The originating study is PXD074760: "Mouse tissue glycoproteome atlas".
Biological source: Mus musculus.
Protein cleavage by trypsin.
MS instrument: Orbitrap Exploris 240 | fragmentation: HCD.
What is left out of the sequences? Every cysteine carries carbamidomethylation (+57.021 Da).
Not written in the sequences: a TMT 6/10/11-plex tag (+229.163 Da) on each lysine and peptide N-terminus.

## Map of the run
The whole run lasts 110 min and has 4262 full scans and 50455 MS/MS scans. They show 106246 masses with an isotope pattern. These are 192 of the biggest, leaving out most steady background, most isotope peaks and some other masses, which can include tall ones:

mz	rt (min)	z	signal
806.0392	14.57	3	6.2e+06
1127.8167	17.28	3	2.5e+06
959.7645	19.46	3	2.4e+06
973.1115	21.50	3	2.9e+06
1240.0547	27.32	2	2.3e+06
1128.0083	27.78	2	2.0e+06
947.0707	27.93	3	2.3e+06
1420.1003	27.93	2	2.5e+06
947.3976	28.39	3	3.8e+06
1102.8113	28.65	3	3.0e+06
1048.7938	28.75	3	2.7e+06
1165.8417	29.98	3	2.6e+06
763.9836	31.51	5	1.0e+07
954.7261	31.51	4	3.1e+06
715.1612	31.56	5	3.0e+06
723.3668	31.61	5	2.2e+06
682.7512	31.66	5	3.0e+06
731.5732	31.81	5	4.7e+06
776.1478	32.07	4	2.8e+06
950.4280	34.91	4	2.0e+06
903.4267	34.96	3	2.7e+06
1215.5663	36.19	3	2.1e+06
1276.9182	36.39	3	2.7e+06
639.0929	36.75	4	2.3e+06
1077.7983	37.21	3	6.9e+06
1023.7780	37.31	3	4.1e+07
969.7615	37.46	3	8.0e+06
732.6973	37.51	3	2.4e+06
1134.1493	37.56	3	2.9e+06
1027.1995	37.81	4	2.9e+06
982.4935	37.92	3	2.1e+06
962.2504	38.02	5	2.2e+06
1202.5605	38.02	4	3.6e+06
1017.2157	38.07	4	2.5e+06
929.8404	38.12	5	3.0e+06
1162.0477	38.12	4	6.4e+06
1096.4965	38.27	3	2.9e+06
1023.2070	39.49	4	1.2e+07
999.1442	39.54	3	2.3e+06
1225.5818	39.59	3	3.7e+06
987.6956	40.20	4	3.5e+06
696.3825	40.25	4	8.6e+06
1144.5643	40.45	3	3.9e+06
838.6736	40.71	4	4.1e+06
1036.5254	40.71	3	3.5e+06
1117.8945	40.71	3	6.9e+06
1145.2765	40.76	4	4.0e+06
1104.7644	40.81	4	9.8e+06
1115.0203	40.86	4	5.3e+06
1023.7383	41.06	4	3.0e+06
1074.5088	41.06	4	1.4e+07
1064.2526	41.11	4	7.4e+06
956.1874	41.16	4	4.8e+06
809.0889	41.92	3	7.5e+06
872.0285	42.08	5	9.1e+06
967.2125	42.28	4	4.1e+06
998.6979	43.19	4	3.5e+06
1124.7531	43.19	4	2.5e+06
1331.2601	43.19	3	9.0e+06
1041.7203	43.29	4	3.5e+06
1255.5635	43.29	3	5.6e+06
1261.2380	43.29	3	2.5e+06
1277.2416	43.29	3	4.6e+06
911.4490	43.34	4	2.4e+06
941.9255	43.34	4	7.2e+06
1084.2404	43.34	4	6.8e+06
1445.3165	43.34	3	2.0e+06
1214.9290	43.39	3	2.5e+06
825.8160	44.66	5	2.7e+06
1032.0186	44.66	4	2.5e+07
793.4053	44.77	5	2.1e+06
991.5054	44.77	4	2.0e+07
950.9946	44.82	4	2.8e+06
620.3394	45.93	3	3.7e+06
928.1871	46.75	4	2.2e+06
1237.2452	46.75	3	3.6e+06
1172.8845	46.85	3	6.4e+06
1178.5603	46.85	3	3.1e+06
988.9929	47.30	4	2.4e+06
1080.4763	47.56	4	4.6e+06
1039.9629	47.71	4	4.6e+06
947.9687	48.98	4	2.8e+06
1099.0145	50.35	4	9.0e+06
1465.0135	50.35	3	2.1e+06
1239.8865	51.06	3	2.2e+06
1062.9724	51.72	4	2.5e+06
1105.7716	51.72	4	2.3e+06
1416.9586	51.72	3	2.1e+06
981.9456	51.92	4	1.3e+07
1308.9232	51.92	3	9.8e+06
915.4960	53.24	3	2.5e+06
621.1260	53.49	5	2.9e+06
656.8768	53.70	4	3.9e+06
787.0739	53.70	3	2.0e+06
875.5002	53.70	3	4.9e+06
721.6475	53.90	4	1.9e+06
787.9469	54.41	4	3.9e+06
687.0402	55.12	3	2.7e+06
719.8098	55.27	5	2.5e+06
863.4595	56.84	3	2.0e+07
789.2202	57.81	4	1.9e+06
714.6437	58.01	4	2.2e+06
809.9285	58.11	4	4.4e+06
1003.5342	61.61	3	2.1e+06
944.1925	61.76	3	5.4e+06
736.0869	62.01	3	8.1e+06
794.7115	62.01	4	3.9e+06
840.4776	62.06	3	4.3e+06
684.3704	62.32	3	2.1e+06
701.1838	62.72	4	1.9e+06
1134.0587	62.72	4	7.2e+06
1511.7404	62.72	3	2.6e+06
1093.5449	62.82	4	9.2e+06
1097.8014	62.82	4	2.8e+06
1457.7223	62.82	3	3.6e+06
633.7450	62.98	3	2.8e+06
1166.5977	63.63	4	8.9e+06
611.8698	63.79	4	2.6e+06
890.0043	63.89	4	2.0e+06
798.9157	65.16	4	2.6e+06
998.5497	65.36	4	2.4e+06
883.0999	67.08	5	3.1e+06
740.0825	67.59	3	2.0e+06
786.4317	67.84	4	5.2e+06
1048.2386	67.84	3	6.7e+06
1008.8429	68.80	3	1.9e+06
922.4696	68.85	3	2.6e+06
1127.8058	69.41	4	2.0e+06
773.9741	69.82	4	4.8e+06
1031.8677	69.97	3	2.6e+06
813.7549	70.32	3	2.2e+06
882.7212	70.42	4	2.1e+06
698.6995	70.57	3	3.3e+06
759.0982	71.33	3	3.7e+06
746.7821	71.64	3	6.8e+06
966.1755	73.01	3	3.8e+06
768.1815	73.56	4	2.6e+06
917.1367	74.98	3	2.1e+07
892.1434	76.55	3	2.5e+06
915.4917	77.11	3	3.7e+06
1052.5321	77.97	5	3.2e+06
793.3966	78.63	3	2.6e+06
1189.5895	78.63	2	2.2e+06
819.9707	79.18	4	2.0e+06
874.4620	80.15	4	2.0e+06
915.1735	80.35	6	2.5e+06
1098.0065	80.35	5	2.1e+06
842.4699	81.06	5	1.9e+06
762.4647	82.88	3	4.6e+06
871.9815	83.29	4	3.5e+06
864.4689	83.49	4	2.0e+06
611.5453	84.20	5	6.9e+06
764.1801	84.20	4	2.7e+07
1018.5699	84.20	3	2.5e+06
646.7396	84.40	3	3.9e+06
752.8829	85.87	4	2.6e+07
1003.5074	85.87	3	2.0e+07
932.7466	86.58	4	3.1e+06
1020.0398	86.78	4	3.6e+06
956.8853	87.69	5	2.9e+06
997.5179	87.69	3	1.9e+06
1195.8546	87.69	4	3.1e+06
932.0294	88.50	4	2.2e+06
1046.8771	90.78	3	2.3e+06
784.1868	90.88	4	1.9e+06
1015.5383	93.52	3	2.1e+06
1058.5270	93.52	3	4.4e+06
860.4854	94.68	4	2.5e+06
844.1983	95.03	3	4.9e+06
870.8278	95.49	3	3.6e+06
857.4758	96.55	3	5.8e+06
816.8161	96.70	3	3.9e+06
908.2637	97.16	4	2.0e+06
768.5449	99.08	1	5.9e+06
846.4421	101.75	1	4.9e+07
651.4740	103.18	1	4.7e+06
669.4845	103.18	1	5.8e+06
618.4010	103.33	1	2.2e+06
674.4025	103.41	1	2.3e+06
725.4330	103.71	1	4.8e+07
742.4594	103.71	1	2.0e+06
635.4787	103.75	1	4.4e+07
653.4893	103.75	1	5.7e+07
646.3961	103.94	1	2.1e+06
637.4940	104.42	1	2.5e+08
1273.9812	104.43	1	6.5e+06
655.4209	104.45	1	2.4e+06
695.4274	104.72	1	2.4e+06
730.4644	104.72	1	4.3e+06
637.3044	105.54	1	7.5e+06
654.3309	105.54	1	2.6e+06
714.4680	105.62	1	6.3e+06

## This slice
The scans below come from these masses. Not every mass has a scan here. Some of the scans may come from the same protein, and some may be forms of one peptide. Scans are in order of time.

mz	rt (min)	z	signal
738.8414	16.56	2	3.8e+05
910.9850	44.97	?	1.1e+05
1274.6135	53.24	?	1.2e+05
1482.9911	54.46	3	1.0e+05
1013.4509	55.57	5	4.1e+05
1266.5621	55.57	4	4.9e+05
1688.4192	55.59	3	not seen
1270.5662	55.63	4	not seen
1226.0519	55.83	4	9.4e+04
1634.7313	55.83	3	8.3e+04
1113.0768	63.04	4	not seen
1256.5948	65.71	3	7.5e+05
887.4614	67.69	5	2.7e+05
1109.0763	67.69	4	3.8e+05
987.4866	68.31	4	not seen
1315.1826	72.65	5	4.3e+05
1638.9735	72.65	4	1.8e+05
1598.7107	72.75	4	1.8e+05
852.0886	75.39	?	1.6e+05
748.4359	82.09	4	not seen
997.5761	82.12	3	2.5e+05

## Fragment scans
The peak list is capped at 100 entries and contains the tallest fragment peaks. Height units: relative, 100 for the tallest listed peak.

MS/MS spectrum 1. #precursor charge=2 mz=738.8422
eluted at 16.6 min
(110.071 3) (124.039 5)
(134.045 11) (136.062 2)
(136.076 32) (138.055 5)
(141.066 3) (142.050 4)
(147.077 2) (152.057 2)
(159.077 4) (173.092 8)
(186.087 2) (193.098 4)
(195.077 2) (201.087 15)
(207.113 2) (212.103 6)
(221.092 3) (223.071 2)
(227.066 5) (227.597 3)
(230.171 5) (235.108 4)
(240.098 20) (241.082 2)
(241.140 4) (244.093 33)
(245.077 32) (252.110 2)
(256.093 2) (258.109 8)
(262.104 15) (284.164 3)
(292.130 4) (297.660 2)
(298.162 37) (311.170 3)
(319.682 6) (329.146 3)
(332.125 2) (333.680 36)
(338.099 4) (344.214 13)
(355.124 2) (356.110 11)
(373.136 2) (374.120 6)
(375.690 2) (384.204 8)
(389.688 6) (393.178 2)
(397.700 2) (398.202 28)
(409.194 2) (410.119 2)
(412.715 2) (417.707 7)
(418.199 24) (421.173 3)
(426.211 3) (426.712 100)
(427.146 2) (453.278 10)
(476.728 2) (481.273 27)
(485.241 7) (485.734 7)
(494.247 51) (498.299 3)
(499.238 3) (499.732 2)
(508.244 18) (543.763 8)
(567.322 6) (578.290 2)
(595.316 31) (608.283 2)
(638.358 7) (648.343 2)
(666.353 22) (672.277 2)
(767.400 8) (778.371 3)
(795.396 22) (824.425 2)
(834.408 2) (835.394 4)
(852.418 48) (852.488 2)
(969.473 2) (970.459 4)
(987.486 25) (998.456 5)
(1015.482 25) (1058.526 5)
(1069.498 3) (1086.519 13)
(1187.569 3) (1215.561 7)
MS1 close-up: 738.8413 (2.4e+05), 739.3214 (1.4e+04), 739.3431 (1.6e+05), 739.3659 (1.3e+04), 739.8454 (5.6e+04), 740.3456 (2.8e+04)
Peak annotations:
110.071	immonium H
134.045	y1
136.076	immonium Y
173.092	int AE-CO
186.087	int NA
193.098	int GY-CO
201.087	int AE
207.113	int YA-CO
221.092	int GY
230.171	intact tag
235.108	int YA
240.098	int EQ-H2O
244.093	y2-H2O
245.077	y2-NH3
252.110	int HN
258.109	int EQ
262.104	y2
292.130	int GYA
329.146	int AEQ
344.214	b1
373.136	y3-H2O
374.120	y3-NH3
389.688	b5-NH3++
398.202	b5++
417.707	b6-H2O++
418.199	b6-NH3++
421.173	int AEGY
426.712	b6++
453.278	a2
481.273	b2
499.238	b7-H2O++
499.732	b7-NH3++
508.244	b7++
543.763	b8++
567.322	a3
578.290	b3-NH3
595.316	b3
608.283	b9++
638.358	a4
648.343	b4-H2O
666.353	b4
767.400	a5
778.371	b5-NH3
795.396	b5
824.425	a6
834.408	b6-H2O
835.394	b6-NH3
852.418	b6
987.486	a7
998.456	b7-NH3
1015.482	b7
1058.526	a8
1069.498	b8-NH3
1086.519	b8
1187.569	a9
1215.561	b9
Sequence: NHNAEGYAEQD (very high)

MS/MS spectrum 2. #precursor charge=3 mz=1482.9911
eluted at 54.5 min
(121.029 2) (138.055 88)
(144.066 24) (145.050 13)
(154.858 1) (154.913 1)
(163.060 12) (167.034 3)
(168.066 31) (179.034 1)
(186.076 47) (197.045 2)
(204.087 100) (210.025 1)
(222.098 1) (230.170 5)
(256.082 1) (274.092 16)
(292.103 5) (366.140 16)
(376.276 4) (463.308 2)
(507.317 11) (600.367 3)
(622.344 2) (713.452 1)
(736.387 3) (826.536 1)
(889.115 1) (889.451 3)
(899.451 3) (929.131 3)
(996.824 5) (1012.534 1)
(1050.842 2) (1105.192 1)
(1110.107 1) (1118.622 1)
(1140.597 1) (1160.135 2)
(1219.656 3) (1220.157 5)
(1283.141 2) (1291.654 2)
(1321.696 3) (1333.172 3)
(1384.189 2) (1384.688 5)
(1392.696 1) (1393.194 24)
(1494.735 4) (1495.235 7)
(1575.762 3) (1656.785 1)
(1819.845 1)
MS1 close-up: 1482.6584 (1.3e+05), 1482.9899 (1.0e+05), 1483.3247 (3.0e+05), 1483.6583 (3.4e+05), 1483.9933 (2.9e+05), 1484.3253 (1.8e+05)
Peak annotations:
138.055	oxonium HexNAc fragment
144.066	oxonium HexNAc fragment
168.066	oxonium HexNAc-2H2O
186.076	oxonium HexNAc-H2O
204.087	oxonium HexNAc
230.170	intact tag
366.140	oxonium HexHexNAc
376.276	y1
507.317	y2
622.344	y3
736.387	y4
899.451	y5
929.131	Y1+++
996.824	Y2+++
1012.534	y6
1050.842	Y3+++
1140.597	y7
1291.654	Y0++
1393.194	Y1++
1494.735	y10-NH3
1575.762	Y3++
1656.785	Y4++
Sequence: YGYRNTSEIEQLYNDMK with an N-glycan of about 1865 Da, composition not settled (high)

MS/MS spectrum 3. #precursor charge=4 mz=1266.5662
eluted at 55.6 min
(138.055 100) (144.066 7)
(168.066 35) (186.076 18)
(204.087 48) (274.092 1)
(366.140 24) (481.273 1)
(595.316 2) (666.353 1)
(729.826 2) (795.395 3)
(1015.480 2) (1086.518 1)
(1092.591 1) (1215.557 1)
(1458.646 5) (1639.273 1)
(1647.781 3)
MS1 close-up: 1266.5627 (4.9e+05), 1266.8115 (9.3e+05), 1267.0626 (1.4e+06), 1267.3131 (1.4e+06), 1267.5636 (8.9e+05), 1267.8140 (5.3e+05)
Peak annotations: no assignments
Sequence: unknown

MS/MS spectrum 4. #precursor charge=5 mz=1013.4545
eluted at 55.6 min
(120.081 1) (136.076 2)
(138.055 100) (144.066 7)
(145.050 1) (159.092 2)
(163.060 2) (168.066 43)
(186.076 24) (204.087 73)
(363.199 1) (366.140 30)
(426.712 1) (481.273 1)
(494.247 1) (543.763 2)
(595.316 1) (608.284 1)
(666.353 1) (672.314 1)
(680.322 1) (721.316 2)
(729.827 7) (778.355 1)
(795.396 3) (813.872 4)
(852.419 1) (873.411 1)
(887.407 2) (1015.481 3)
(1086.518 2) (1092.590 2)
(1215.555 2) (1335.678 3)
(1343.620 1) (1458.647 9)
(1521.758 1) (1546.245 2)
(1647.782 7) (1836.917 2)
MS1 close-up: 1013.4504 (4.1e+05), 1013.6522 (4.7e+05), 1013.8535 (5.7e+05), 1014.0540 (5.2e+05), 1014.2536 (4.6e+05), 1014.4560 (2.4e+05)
Peak annotations:
120.081	immonium F
136.076	immonium Y
138.055	oxonium HexNAc fragment
144.066	oxonium HexNAc fragment
159.092	immonium W
168.066	oxonium HexNAc-2H2O
186.076	oxonium HexNAc-H2O
204.087	oxonium HexNAc
363.199	y3
366.140	oxonium HexHexNAc
426.712	b6++
481.273	b2
543.763	b8++
595.316	b3
608.284	b9++
666.353	b4
672.314	b10++
721.316	b11-NH3++
729.827	b11++
778.355	b12++
795.396	b5
813.872	b13++
852.419	b6
887.407	b14++
1015.481	b7
1086.518	b8
1215.555	b9
1343.620	b10
1458.647	b11
1546.245	Y0++
1647.782	Y1++
Sequence: NHNAEGYAEQDPAFWGADSLLVNTSR carrying about 1972 Da of N-glycan of unsettled composition (high)

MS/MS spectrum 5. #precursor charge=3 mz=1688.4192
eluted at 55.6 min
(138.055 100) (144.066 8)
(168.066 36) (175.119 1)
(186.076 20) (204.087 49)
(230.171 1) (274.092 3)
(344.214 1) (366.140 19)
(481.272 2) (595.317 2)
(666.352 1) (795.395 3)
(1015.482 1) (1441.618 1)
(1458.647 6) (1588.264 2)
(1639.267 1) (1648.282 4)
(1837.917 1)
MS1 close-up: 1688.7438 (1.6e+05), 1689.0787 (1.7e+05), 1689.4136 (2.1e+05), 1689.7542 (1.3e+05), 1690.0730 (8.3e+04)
Peak annotations: no assignments
Sequence: not identified

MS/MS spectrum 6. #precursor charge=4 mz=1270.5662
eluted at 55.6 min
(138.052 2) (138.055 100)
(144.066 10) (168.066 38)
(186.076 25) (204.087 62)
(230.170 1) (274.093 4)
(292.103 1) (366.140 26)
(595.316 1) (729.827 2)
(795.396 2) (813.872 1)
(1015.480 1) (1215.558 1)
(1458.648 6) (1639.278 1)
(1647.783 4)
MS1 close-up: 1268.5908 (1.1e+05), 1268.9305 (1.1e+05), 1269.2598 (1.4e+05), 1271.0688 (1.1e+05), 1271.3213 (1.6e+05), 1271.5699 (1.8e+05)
Peak annotations: no assignments
Sequence: no peptide assigned

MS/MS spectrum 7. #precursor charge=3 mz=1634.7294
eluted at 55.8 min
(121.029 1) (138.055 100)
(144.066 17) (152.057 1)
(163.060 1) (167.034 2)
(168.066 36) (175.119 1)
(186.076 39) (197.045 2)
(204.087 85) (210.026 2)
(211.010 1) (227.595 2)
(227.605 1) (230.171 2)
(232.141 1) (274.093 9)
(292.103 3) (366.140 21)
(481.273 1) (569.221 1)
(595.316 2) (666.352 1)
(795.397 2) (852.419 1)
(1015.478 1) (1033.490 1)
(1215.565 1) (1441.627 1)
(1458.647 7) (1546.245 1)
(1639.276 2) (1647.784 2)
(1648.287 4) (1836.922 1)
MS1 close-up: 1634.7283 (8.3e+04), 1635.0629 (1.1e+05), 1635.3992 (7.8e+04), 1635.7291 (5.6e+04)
Peak annotations:
138.055	oxonium HexNAc fragment
144.066	oxonium HexNAc fragment
168.066	oxonium HexNAc-2H2O
175.119	y1
186.076	oxonium HexNAc-H2O
204.087	oxonium HexNAc
230.171	intact tag
366.140	oxonium HexHexNAc
481.273	b2
595.316	b3
666.352	b4
795.397	b5
852.419	b6
1015.478	b7
1215.565	b9
1441.627	b11-NH3
1458.647	b11
1546.245	Y0++
1647.784	Y1++
1648.287	Y1++ isotope
Sequence: NHNAEGYAEQDPAFWGADSLLVNTSR carrying about 1810 Da of N-glycan of unsettled composition, taking the precursor as the M+1 isotope peak (high)

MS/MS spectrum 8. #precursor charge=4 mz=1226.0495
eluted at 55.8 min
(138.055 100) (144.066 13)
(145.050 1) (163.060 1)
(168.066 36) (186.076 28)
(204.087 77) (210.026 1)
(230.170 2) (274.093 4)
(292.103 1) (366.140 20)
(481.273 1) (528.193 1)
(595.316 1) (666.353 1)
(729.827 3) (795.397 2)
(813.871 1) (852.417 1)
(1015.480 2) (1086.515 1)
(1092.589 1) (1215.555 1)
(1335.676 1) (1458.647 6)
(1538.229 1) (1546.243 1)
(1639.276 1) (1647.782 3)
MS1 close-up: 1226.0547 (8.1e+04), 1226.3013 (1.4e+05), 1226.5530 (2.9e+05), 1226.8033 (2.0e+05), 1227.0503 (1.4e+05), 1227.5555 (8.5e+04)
Peak annotations:
138.055	oxonium HexNAc fragment
144.066	oxonium HexNAc fragment
168.066	oxonium HexNAc-2H2O
186.076	oxonium HexNAc-H2O
204.087	oxonium HexNAc
230.170	intact tag
366.140	oxonium HexHexNAc
481.273	b2
528.193	oxonium Hex2HexNAc
595.316	b3
666.353	b4
729.827	b11++
795.397	b5
813.871	b13++
852.417	b6
1015.480	b7
1086.515	b8
1215.555	b9
1458.647	b11
1546.243	Y0++
1647.782	Y1++
Sequence: NHNAEGYAEQDPAFWGADSLLVNTSR, glycosylated (about 1810 Da of glycan, composition uncertain) (high)

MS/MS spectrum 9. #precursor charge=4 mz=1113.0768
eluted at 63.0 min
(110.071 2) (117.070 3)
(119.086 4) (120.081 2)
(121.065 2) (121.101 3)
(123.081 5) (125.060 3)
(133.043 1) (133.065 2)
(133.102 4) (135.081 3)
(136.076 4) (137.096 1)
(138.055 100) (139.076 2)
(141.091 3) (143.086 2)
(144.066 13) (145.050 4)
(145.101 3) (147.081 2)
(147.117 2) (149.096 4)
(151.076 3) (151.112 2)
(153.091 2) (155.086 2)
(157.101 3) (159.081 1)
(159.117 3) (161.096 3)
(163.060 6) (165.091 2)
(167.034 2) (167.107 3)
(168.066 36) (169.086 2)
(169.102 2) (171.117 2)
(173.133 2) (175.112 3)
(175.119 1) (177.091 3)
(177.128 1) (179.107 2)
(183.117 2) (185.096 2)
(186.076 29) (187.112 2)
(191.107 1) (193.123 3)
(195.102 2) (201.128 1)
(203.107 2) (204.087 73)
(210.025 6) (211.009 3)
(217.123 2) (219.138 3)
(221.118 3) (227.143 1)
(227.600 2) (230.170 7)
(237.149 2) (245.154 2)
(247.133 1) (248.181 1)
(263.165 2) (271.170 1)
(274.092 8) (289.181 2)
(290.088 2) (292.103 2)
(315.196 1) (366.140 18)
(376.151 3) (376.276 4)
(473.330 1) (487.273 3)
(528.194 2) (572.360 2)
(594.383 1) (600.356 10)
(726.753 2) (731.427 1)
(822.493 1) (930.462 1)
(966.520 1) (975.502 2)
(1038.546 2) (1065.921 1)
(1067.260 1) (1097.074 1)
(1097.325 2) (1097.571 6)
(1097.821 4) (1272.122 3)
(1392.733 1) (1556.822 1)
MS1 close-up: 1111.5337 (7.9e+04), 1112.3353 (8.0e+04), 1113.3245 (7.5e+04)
Peak annotations:
120.081	immonium F
136.076	immonium Y
230.170	intact tag
289.181	y3-NH3++
376.276	y1
487.273	b3
572.360	a4
594.383	y3
600.356	b4
726.753	y12+++
822.493	y5
975.502	b7
1097.074	prec-CH4SO++++
1097.325	prec-CH4SO++++ isotope
1097.571	prec-CH4SO++++ 2nd isotope
1097.821	prec-CH4SO++++ 3rd isotope
Sequence: EAGIPYDAQVTDIDYM[Oxidation]EDKKDFTYDEVAFK (low)

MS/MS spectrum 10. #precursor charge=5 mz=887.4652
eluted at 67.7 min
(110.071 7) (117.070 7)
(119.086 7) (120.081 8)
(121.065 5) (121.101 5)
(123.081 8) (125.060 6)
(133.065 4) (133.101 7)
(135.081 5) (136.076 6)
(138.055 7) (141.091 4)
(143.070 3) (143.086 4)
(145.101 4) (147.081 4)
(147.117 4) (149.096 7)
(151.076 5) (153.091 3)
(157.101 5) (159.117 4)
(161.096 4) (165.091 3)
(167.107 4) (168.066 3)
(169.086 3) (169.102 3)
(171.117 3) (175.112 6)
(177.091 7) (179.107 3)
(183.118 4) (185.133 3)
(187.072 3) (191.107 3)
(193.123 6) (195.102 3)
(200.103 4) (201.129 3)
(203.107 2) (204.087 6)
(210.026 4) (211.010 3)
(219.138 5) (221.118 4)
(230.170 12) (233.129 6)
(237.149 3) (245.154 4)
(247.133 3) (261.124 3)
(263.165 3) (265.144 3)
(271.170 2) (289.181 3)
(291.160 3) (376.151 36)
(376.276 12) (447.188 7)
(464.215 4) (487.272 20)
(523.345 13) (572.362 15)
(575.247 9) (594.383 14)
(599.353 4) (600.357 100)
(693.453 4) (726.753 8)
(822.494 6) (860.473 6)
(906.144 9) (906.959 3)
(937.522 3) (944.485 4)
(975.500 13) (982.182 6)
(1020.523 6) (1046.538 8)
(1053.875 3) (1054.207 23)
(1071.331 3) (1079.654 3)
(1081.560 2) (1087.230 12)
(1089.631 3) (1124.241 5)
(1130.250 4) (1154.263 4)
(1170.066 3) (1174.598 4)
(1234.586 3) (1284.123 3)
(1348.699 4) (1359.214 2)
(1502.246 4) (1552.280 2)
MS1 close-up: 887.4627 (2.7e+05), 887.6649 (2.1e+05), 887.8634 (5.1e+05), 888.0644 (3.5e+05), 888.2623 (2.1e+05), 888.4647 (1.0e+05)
Peak annotations:
120.081	immonium F
136.076	immonium Y
187.072	int DA
200.103	int AQ
230.170	intact tag
233.129	int PY-CO
261.124	int PY
289.181	y3-NH3++
376.151	int PYD
376.276	y1
447.188	int PYDA
487.272	b3
523.345	y2
572.362	a4
575.247	int PYDAQ
594.383	y3
600.357	b4
693.453	y4
726.753	y12+++
822.494	y5
860.473	b6
906.144	y16+++
937.522	y6
944.485	y17+++
975.500	b7
982.182	y18+++
1020.523	y19+++
1046.538	b8
1054.207	y20+++
1087.230	y21+++
1089.631	y12++
1174.598	b9
1348.699	y9
Sequence: EAGIPYDAQVTDIDYMEDKKDFTYDEVAFK (very high)

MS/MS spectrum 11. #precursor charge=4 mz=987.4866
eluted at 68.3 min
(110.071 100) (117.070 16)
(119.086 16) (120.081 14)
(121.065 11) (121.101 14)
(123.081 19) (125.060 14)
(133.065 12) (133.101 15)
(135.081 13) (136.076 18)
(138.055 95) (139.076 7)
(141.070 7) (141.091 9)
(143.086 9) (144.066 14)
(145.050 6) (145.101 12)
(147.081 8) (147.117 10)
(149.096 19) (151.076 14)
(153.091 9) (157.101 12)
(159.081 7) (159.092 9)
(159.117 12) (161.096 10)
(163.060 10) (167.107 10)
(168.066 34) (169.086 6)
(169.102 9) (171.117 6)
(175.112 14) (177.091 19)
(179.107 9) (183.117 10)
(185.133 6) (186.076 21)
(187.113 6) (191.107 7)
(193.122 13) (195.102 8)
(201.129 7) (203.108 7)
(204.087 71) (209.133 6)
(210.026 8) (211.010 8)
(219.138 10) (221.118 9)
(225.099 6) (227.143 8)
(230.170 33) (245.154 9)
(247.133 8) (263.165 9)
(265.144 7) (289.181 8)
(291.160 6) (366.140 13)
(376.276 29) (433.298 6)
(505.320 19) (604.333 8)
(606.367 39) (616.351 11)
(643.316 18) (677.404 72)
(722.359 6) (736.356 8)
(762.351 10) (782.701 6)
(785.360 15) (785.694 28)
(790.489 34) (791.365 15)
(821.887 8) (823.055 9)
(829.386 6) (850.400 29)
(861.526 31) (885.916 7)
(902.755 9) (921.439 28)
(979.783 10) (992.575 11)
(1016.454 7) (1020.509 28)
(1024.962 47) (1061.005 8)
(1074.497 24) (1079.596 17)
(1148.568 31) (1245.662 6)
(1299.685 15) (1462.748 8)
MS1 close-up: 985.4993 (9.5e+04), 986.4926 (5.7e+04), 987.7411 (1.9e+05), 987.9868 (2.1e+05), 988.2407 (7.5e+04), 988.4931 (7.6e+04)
Peak annotations:
110.071	immonium H
136.076	immonium Y
159.092	immonium W
225.099	int HS
230.170	intact tag
376.276	y1
505.320	y2
604.333	b3
606.367	y3
643.316	b9++
677.404	y4
736.356	b10++
762.351	b17+++
790.489	y5
791.365	b18+++
821.887	b12++
850.400	b5
861.526	y6
885.916	b13++
921.439	b6
992.575	y7
1016.454	b15-NH3++
1020.509	b7
1024.962	b15++
1074.497	b16++
1079.596	y8
1148.568	b8
1299.685	y10
1462.748	y11
Sequence: TLCMDAVQHWGNQYDVHSLYGYSMAIATEK (very high)

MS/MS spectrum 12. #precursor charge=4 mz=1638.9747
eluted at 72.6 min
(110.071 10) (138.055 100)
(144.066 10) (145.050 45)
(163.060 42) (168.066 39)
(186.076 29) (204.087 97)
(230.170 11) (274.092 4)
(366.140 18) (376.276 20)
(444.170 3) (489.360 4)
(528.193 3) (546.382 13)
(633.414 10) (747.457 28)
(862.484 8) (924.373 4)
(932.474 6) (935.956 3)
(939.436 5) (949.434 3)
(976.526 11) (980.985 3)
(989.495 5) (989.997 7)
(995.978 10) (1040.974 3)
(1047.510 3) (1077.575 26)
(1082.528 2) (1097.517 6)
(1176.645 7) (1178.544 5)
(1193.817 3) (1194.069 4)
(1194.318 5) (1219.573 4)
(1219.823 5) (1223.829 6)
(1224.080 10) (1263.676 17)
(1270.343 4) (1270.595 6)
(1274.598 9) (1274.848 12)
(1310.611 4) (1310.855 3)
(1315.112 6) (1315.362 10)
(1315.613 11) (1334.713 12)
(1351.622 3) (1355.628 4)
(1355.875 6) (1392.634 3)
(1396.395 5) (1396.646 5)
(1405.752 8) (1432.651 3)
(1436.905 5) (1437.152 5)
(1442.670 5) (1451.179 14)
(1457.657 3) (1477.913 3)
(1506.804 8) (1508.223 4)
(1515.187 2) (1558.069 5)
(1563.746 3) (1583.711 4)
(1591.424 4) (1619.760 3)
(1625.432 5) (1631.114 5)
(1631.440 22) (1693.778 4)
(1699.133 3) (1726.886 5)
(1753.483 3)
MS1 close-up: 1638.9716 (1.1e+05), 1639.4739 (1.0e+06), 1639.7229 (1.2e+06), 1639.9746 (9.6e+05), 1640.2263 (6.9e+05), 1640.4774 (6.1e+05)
Peak annotations: no assignments
Sequence: no peptide assigned

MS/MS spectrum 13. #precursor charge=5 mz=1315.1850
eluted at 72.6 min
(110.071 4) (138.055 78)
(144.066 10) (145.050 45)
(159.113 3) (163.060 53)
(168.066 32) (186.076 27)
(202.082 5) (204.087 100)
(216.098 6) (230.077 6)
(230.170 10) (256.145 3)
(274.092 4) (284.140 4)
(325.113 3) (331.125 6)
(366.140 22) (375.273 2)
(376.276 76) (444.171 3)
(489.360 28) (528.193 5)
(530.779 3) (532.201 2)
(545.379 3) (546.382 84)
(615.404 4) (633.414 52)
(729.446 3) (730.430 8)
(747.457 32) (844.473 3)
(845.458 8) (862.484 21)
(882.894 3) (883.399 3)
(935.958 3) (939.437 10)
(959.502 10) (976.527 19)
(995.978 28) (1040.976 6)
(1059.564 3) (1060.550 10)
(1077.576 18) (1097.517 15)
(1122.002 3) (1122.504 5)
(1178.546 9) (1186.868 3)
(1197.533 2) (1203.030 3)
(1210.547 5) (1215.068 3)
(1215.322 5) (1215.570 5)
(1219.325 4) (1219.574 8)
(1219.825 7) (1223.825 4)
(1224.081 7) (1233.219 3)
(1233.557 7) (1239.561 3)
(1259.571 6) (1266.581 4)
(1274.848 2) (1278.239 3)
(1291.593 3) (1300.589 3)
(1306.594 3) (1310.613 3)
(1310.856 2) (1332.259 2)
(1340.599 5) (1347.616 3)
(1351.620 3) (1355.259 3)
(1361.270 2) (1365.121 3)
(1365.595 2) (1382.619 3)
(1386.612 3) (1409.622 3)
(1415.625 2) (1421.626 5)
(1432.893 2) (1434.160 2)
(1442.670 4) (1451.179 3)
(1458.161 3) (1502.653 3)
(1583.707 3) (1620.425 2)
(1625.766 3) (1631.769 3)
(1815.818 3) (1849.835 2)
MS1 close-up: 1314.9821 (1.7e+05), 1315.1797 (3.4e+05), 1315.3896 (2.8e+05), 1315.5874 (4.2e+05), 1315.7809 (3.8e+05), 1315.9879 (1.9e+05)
Peak annotations: no assignments
Sequence: unknown

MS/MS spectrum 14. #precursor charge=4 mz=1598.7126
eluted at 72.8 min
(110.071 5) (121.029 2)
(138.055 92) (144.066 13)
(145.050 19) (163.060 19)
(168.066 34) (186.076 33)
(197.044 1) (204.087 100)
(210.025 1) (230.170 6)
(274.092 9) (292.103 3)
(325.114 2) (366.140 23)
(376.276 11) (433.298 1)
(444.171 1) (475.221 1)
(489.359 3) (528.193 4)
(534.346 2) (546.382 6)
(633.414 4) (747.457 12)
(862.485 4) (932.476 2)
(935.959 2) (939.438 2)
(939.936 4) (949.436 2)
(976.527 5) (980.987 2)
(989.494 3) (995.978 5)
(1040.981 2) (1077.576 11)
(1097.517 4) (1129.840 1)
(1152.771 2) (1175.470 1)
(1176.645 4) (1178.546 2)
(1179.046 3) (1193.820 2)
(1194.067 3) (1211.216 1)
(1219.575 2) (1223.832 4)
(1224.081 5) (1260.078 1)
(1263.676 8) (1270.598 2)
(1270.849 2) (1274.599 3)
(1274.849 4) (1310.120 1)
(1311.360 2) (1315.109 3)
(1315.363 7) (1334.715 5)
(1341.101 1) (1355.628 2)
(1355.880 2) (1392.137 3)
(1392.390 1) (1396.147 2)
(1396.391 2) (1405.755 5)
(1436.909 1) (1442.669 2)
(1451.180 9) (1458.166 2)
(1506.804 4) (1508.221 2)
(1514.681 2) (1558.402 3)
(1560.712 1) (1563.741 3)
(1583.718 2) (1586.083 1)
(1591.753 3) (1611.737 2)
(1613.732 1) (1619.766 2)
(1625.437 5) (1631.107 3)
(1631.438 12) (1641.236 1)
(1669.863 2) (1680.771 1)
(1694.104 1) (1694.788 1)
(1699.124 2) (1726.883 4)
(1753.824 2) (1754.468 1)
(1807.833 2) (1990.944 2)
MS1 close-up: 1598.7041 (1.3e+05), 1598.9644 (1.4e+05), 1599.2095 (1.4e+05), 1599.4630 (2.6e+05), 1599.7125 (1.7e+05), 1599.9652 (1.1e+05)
Peak annotations: no assignments
Sequence: unassigned

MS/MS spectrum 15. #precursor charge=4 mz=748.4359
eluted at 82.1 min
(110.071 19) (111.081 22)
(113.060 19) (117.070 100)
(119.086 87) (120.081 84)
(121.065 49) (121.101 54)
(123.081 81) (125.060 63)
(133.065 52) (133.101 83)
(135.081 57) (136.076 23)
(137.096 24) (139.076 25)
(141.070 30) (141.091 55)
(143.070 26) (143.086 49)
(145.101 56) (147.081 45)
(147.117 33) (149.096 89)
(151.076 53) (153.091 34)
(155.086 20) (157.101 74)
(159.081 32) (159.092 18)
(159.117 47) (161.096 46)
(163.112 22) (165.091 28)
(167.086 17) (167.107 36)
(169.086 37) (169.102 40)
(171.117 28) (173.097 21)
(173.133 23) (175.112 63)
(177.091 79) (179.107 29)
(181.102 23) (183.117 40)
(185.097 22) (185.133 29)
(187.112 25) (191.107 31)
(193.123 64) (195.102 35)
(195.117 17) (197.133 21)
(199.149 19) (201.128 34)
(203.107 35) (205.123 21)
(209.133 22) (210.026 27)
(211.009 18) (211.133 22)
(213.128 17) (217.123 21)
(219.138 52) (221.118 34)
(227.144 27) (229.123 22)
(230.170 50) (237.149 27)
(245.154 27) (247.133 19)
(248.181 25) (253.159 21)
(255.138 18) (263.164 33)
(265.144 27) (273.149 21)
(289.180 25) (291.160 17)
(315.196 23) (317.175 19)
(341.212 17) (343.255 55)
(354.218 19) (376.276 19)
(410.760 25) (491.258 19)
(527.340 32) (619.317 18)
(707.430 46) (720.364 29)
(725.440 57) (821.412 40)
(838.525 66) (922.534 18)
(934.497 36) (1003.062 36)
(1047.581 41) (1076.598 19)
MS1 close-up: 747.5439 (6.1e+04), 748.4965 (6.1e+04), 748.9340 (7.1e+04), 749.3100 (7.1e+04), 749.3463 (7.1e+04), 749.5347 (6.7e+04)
Peak annotations:
120.081	immonium F
230.170	intact tag
343.255	b1
491.258	y4
527.340	b3
619.317	y5
707.430	b5-H2O
720.364	y6
725.440	b5
821.412	y7
838.525	b6
922.534	b13++
934.497	y8
1003.062	y16++
1047.581	y9
1076.598	y17++
Sequence: IPSPTLFGEDIKSVLLTTQSQTR with an M+1 precursor (very high)

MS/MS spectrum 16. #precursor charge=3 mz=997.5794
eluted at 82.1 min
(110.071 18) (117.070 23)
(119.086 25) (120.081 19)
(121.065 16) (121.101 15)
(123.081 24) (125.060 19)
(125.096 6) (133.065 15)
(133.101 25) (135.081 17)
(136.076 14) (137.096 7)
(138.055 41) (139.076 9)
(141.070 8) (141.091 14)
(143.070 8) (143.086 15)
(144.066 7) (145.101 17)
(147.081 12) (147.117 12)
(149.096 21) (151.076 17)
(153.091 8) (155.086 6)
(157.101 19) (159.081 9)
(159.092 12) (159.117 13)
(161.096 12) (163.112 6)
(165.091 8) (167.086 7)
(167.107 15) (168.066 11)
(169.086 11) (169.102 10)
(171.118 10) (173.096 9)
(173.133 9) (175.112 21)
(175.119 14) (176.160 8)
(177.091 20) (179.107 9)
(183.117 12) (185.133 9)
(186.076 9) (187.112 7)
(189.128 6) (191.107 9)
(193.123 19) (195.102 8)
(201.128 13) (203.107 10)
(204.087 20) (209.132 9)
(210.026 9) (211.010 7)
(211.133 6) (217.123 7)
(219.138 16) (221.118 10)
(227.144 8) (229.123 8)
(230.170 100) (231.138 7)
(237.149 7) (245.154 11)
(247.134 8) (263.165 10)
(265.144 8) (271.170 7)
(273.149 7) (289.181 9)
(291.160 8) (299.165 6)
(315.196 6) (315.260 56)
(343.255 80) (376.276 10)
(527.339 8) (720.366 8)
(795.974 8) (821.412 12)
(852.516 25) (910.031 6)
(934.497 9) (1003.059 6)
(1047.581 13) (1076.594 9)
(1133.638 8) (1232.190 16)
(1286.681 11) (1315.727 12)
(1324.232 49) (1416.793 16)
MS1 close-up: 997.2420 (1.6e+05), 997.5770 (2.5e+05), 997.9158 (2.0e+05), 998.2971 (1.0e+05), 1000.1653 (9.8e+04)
Peak annotations:
120.081	immonium F
175.119	y1
230.170	intact tag
315.260	a1
343.255	b1
527.339	b3
720.366	y6
795.974	y12++
821.412	y7
852.516	y13++
910.031	y14++
934.497	y8
1003.059	y16++
1047.581	y9
1076.594	y17++
1232.190	y20++
1286.681	b10
1315.727	y22-NH3++
1324.232	y22++
Sequence: IPSPTLFGEDIKSVLLTTQSQTR with an M+1 precursor (very high)

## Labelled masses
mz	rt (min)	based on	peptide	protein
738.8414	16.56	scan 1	NHNAEGYAEQD	Sis
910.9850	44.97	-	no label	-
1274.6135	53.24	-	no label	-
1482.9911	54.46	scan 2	YGYRNTSEIEQLYNDMK with an N-glycan of about 1865 Da, composition not settled	Sis
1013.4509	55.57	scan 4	NHNAEGYAEQDPAFWGADSLLVNTSR plus an N-glycan near 1972 Da; its composition is open	Sis
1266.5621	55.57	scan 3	no label	-
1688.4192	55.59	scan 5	no label	-
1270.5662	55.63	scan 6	no label	-
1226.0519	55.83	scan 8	NHNAEGYAEQDPAFWGADSLLVNTSR plus an N-glycan near 1810 Da; its composition is open	Sis
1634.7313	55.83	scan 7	NHNAEGYAEQDPAFWGADSLLVNTSR plus an N-glycan near 1810 Da; its composition is open, taking the precursor as the M+1 isotope peak	Sis
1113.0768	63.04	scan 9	EAGIPYDAQVTDIDYM[Oxidation]EDKKDFTYDEVAFK (uncertain)	Sis, if the peptide is right
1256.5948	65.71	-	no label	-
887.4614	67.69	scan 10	EAGIPYDAQVTDIDYMEDKKDFTYDEVAFK	Sis
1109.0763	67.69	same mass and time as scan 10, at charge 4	EAGIPYDAQVTDIDYMEDKKDFTYDEVAFK	Sis
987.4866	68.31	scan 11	TLCMDAVQHWGNQYDVHSLYGYSMAIATEK	Sis
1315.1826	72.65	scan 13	no label	-
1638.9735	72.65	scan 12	no label	-
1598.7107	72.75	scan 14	no label	-
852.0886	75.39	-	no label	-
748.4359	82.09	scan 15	IPSPTLFGEDIKSVLLTTQSQTR with an M+1 precursor	Sis
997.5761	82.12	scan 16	IPSPTLFGEDIKSVLLTTQSQTR with an M+1 precursor	Sis

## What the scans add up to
- Scans 1, 2, 4, 7, 8, 10, 11, 15 and 16: 6 peptides of Sucrase-isomaltase, intestinal (Sis, F8VQM5). These scans cover residues 123-145, 367-396, 533-562, 651-676 and 1222-1238 of its 1818 residues. Scan 9 may belong here too.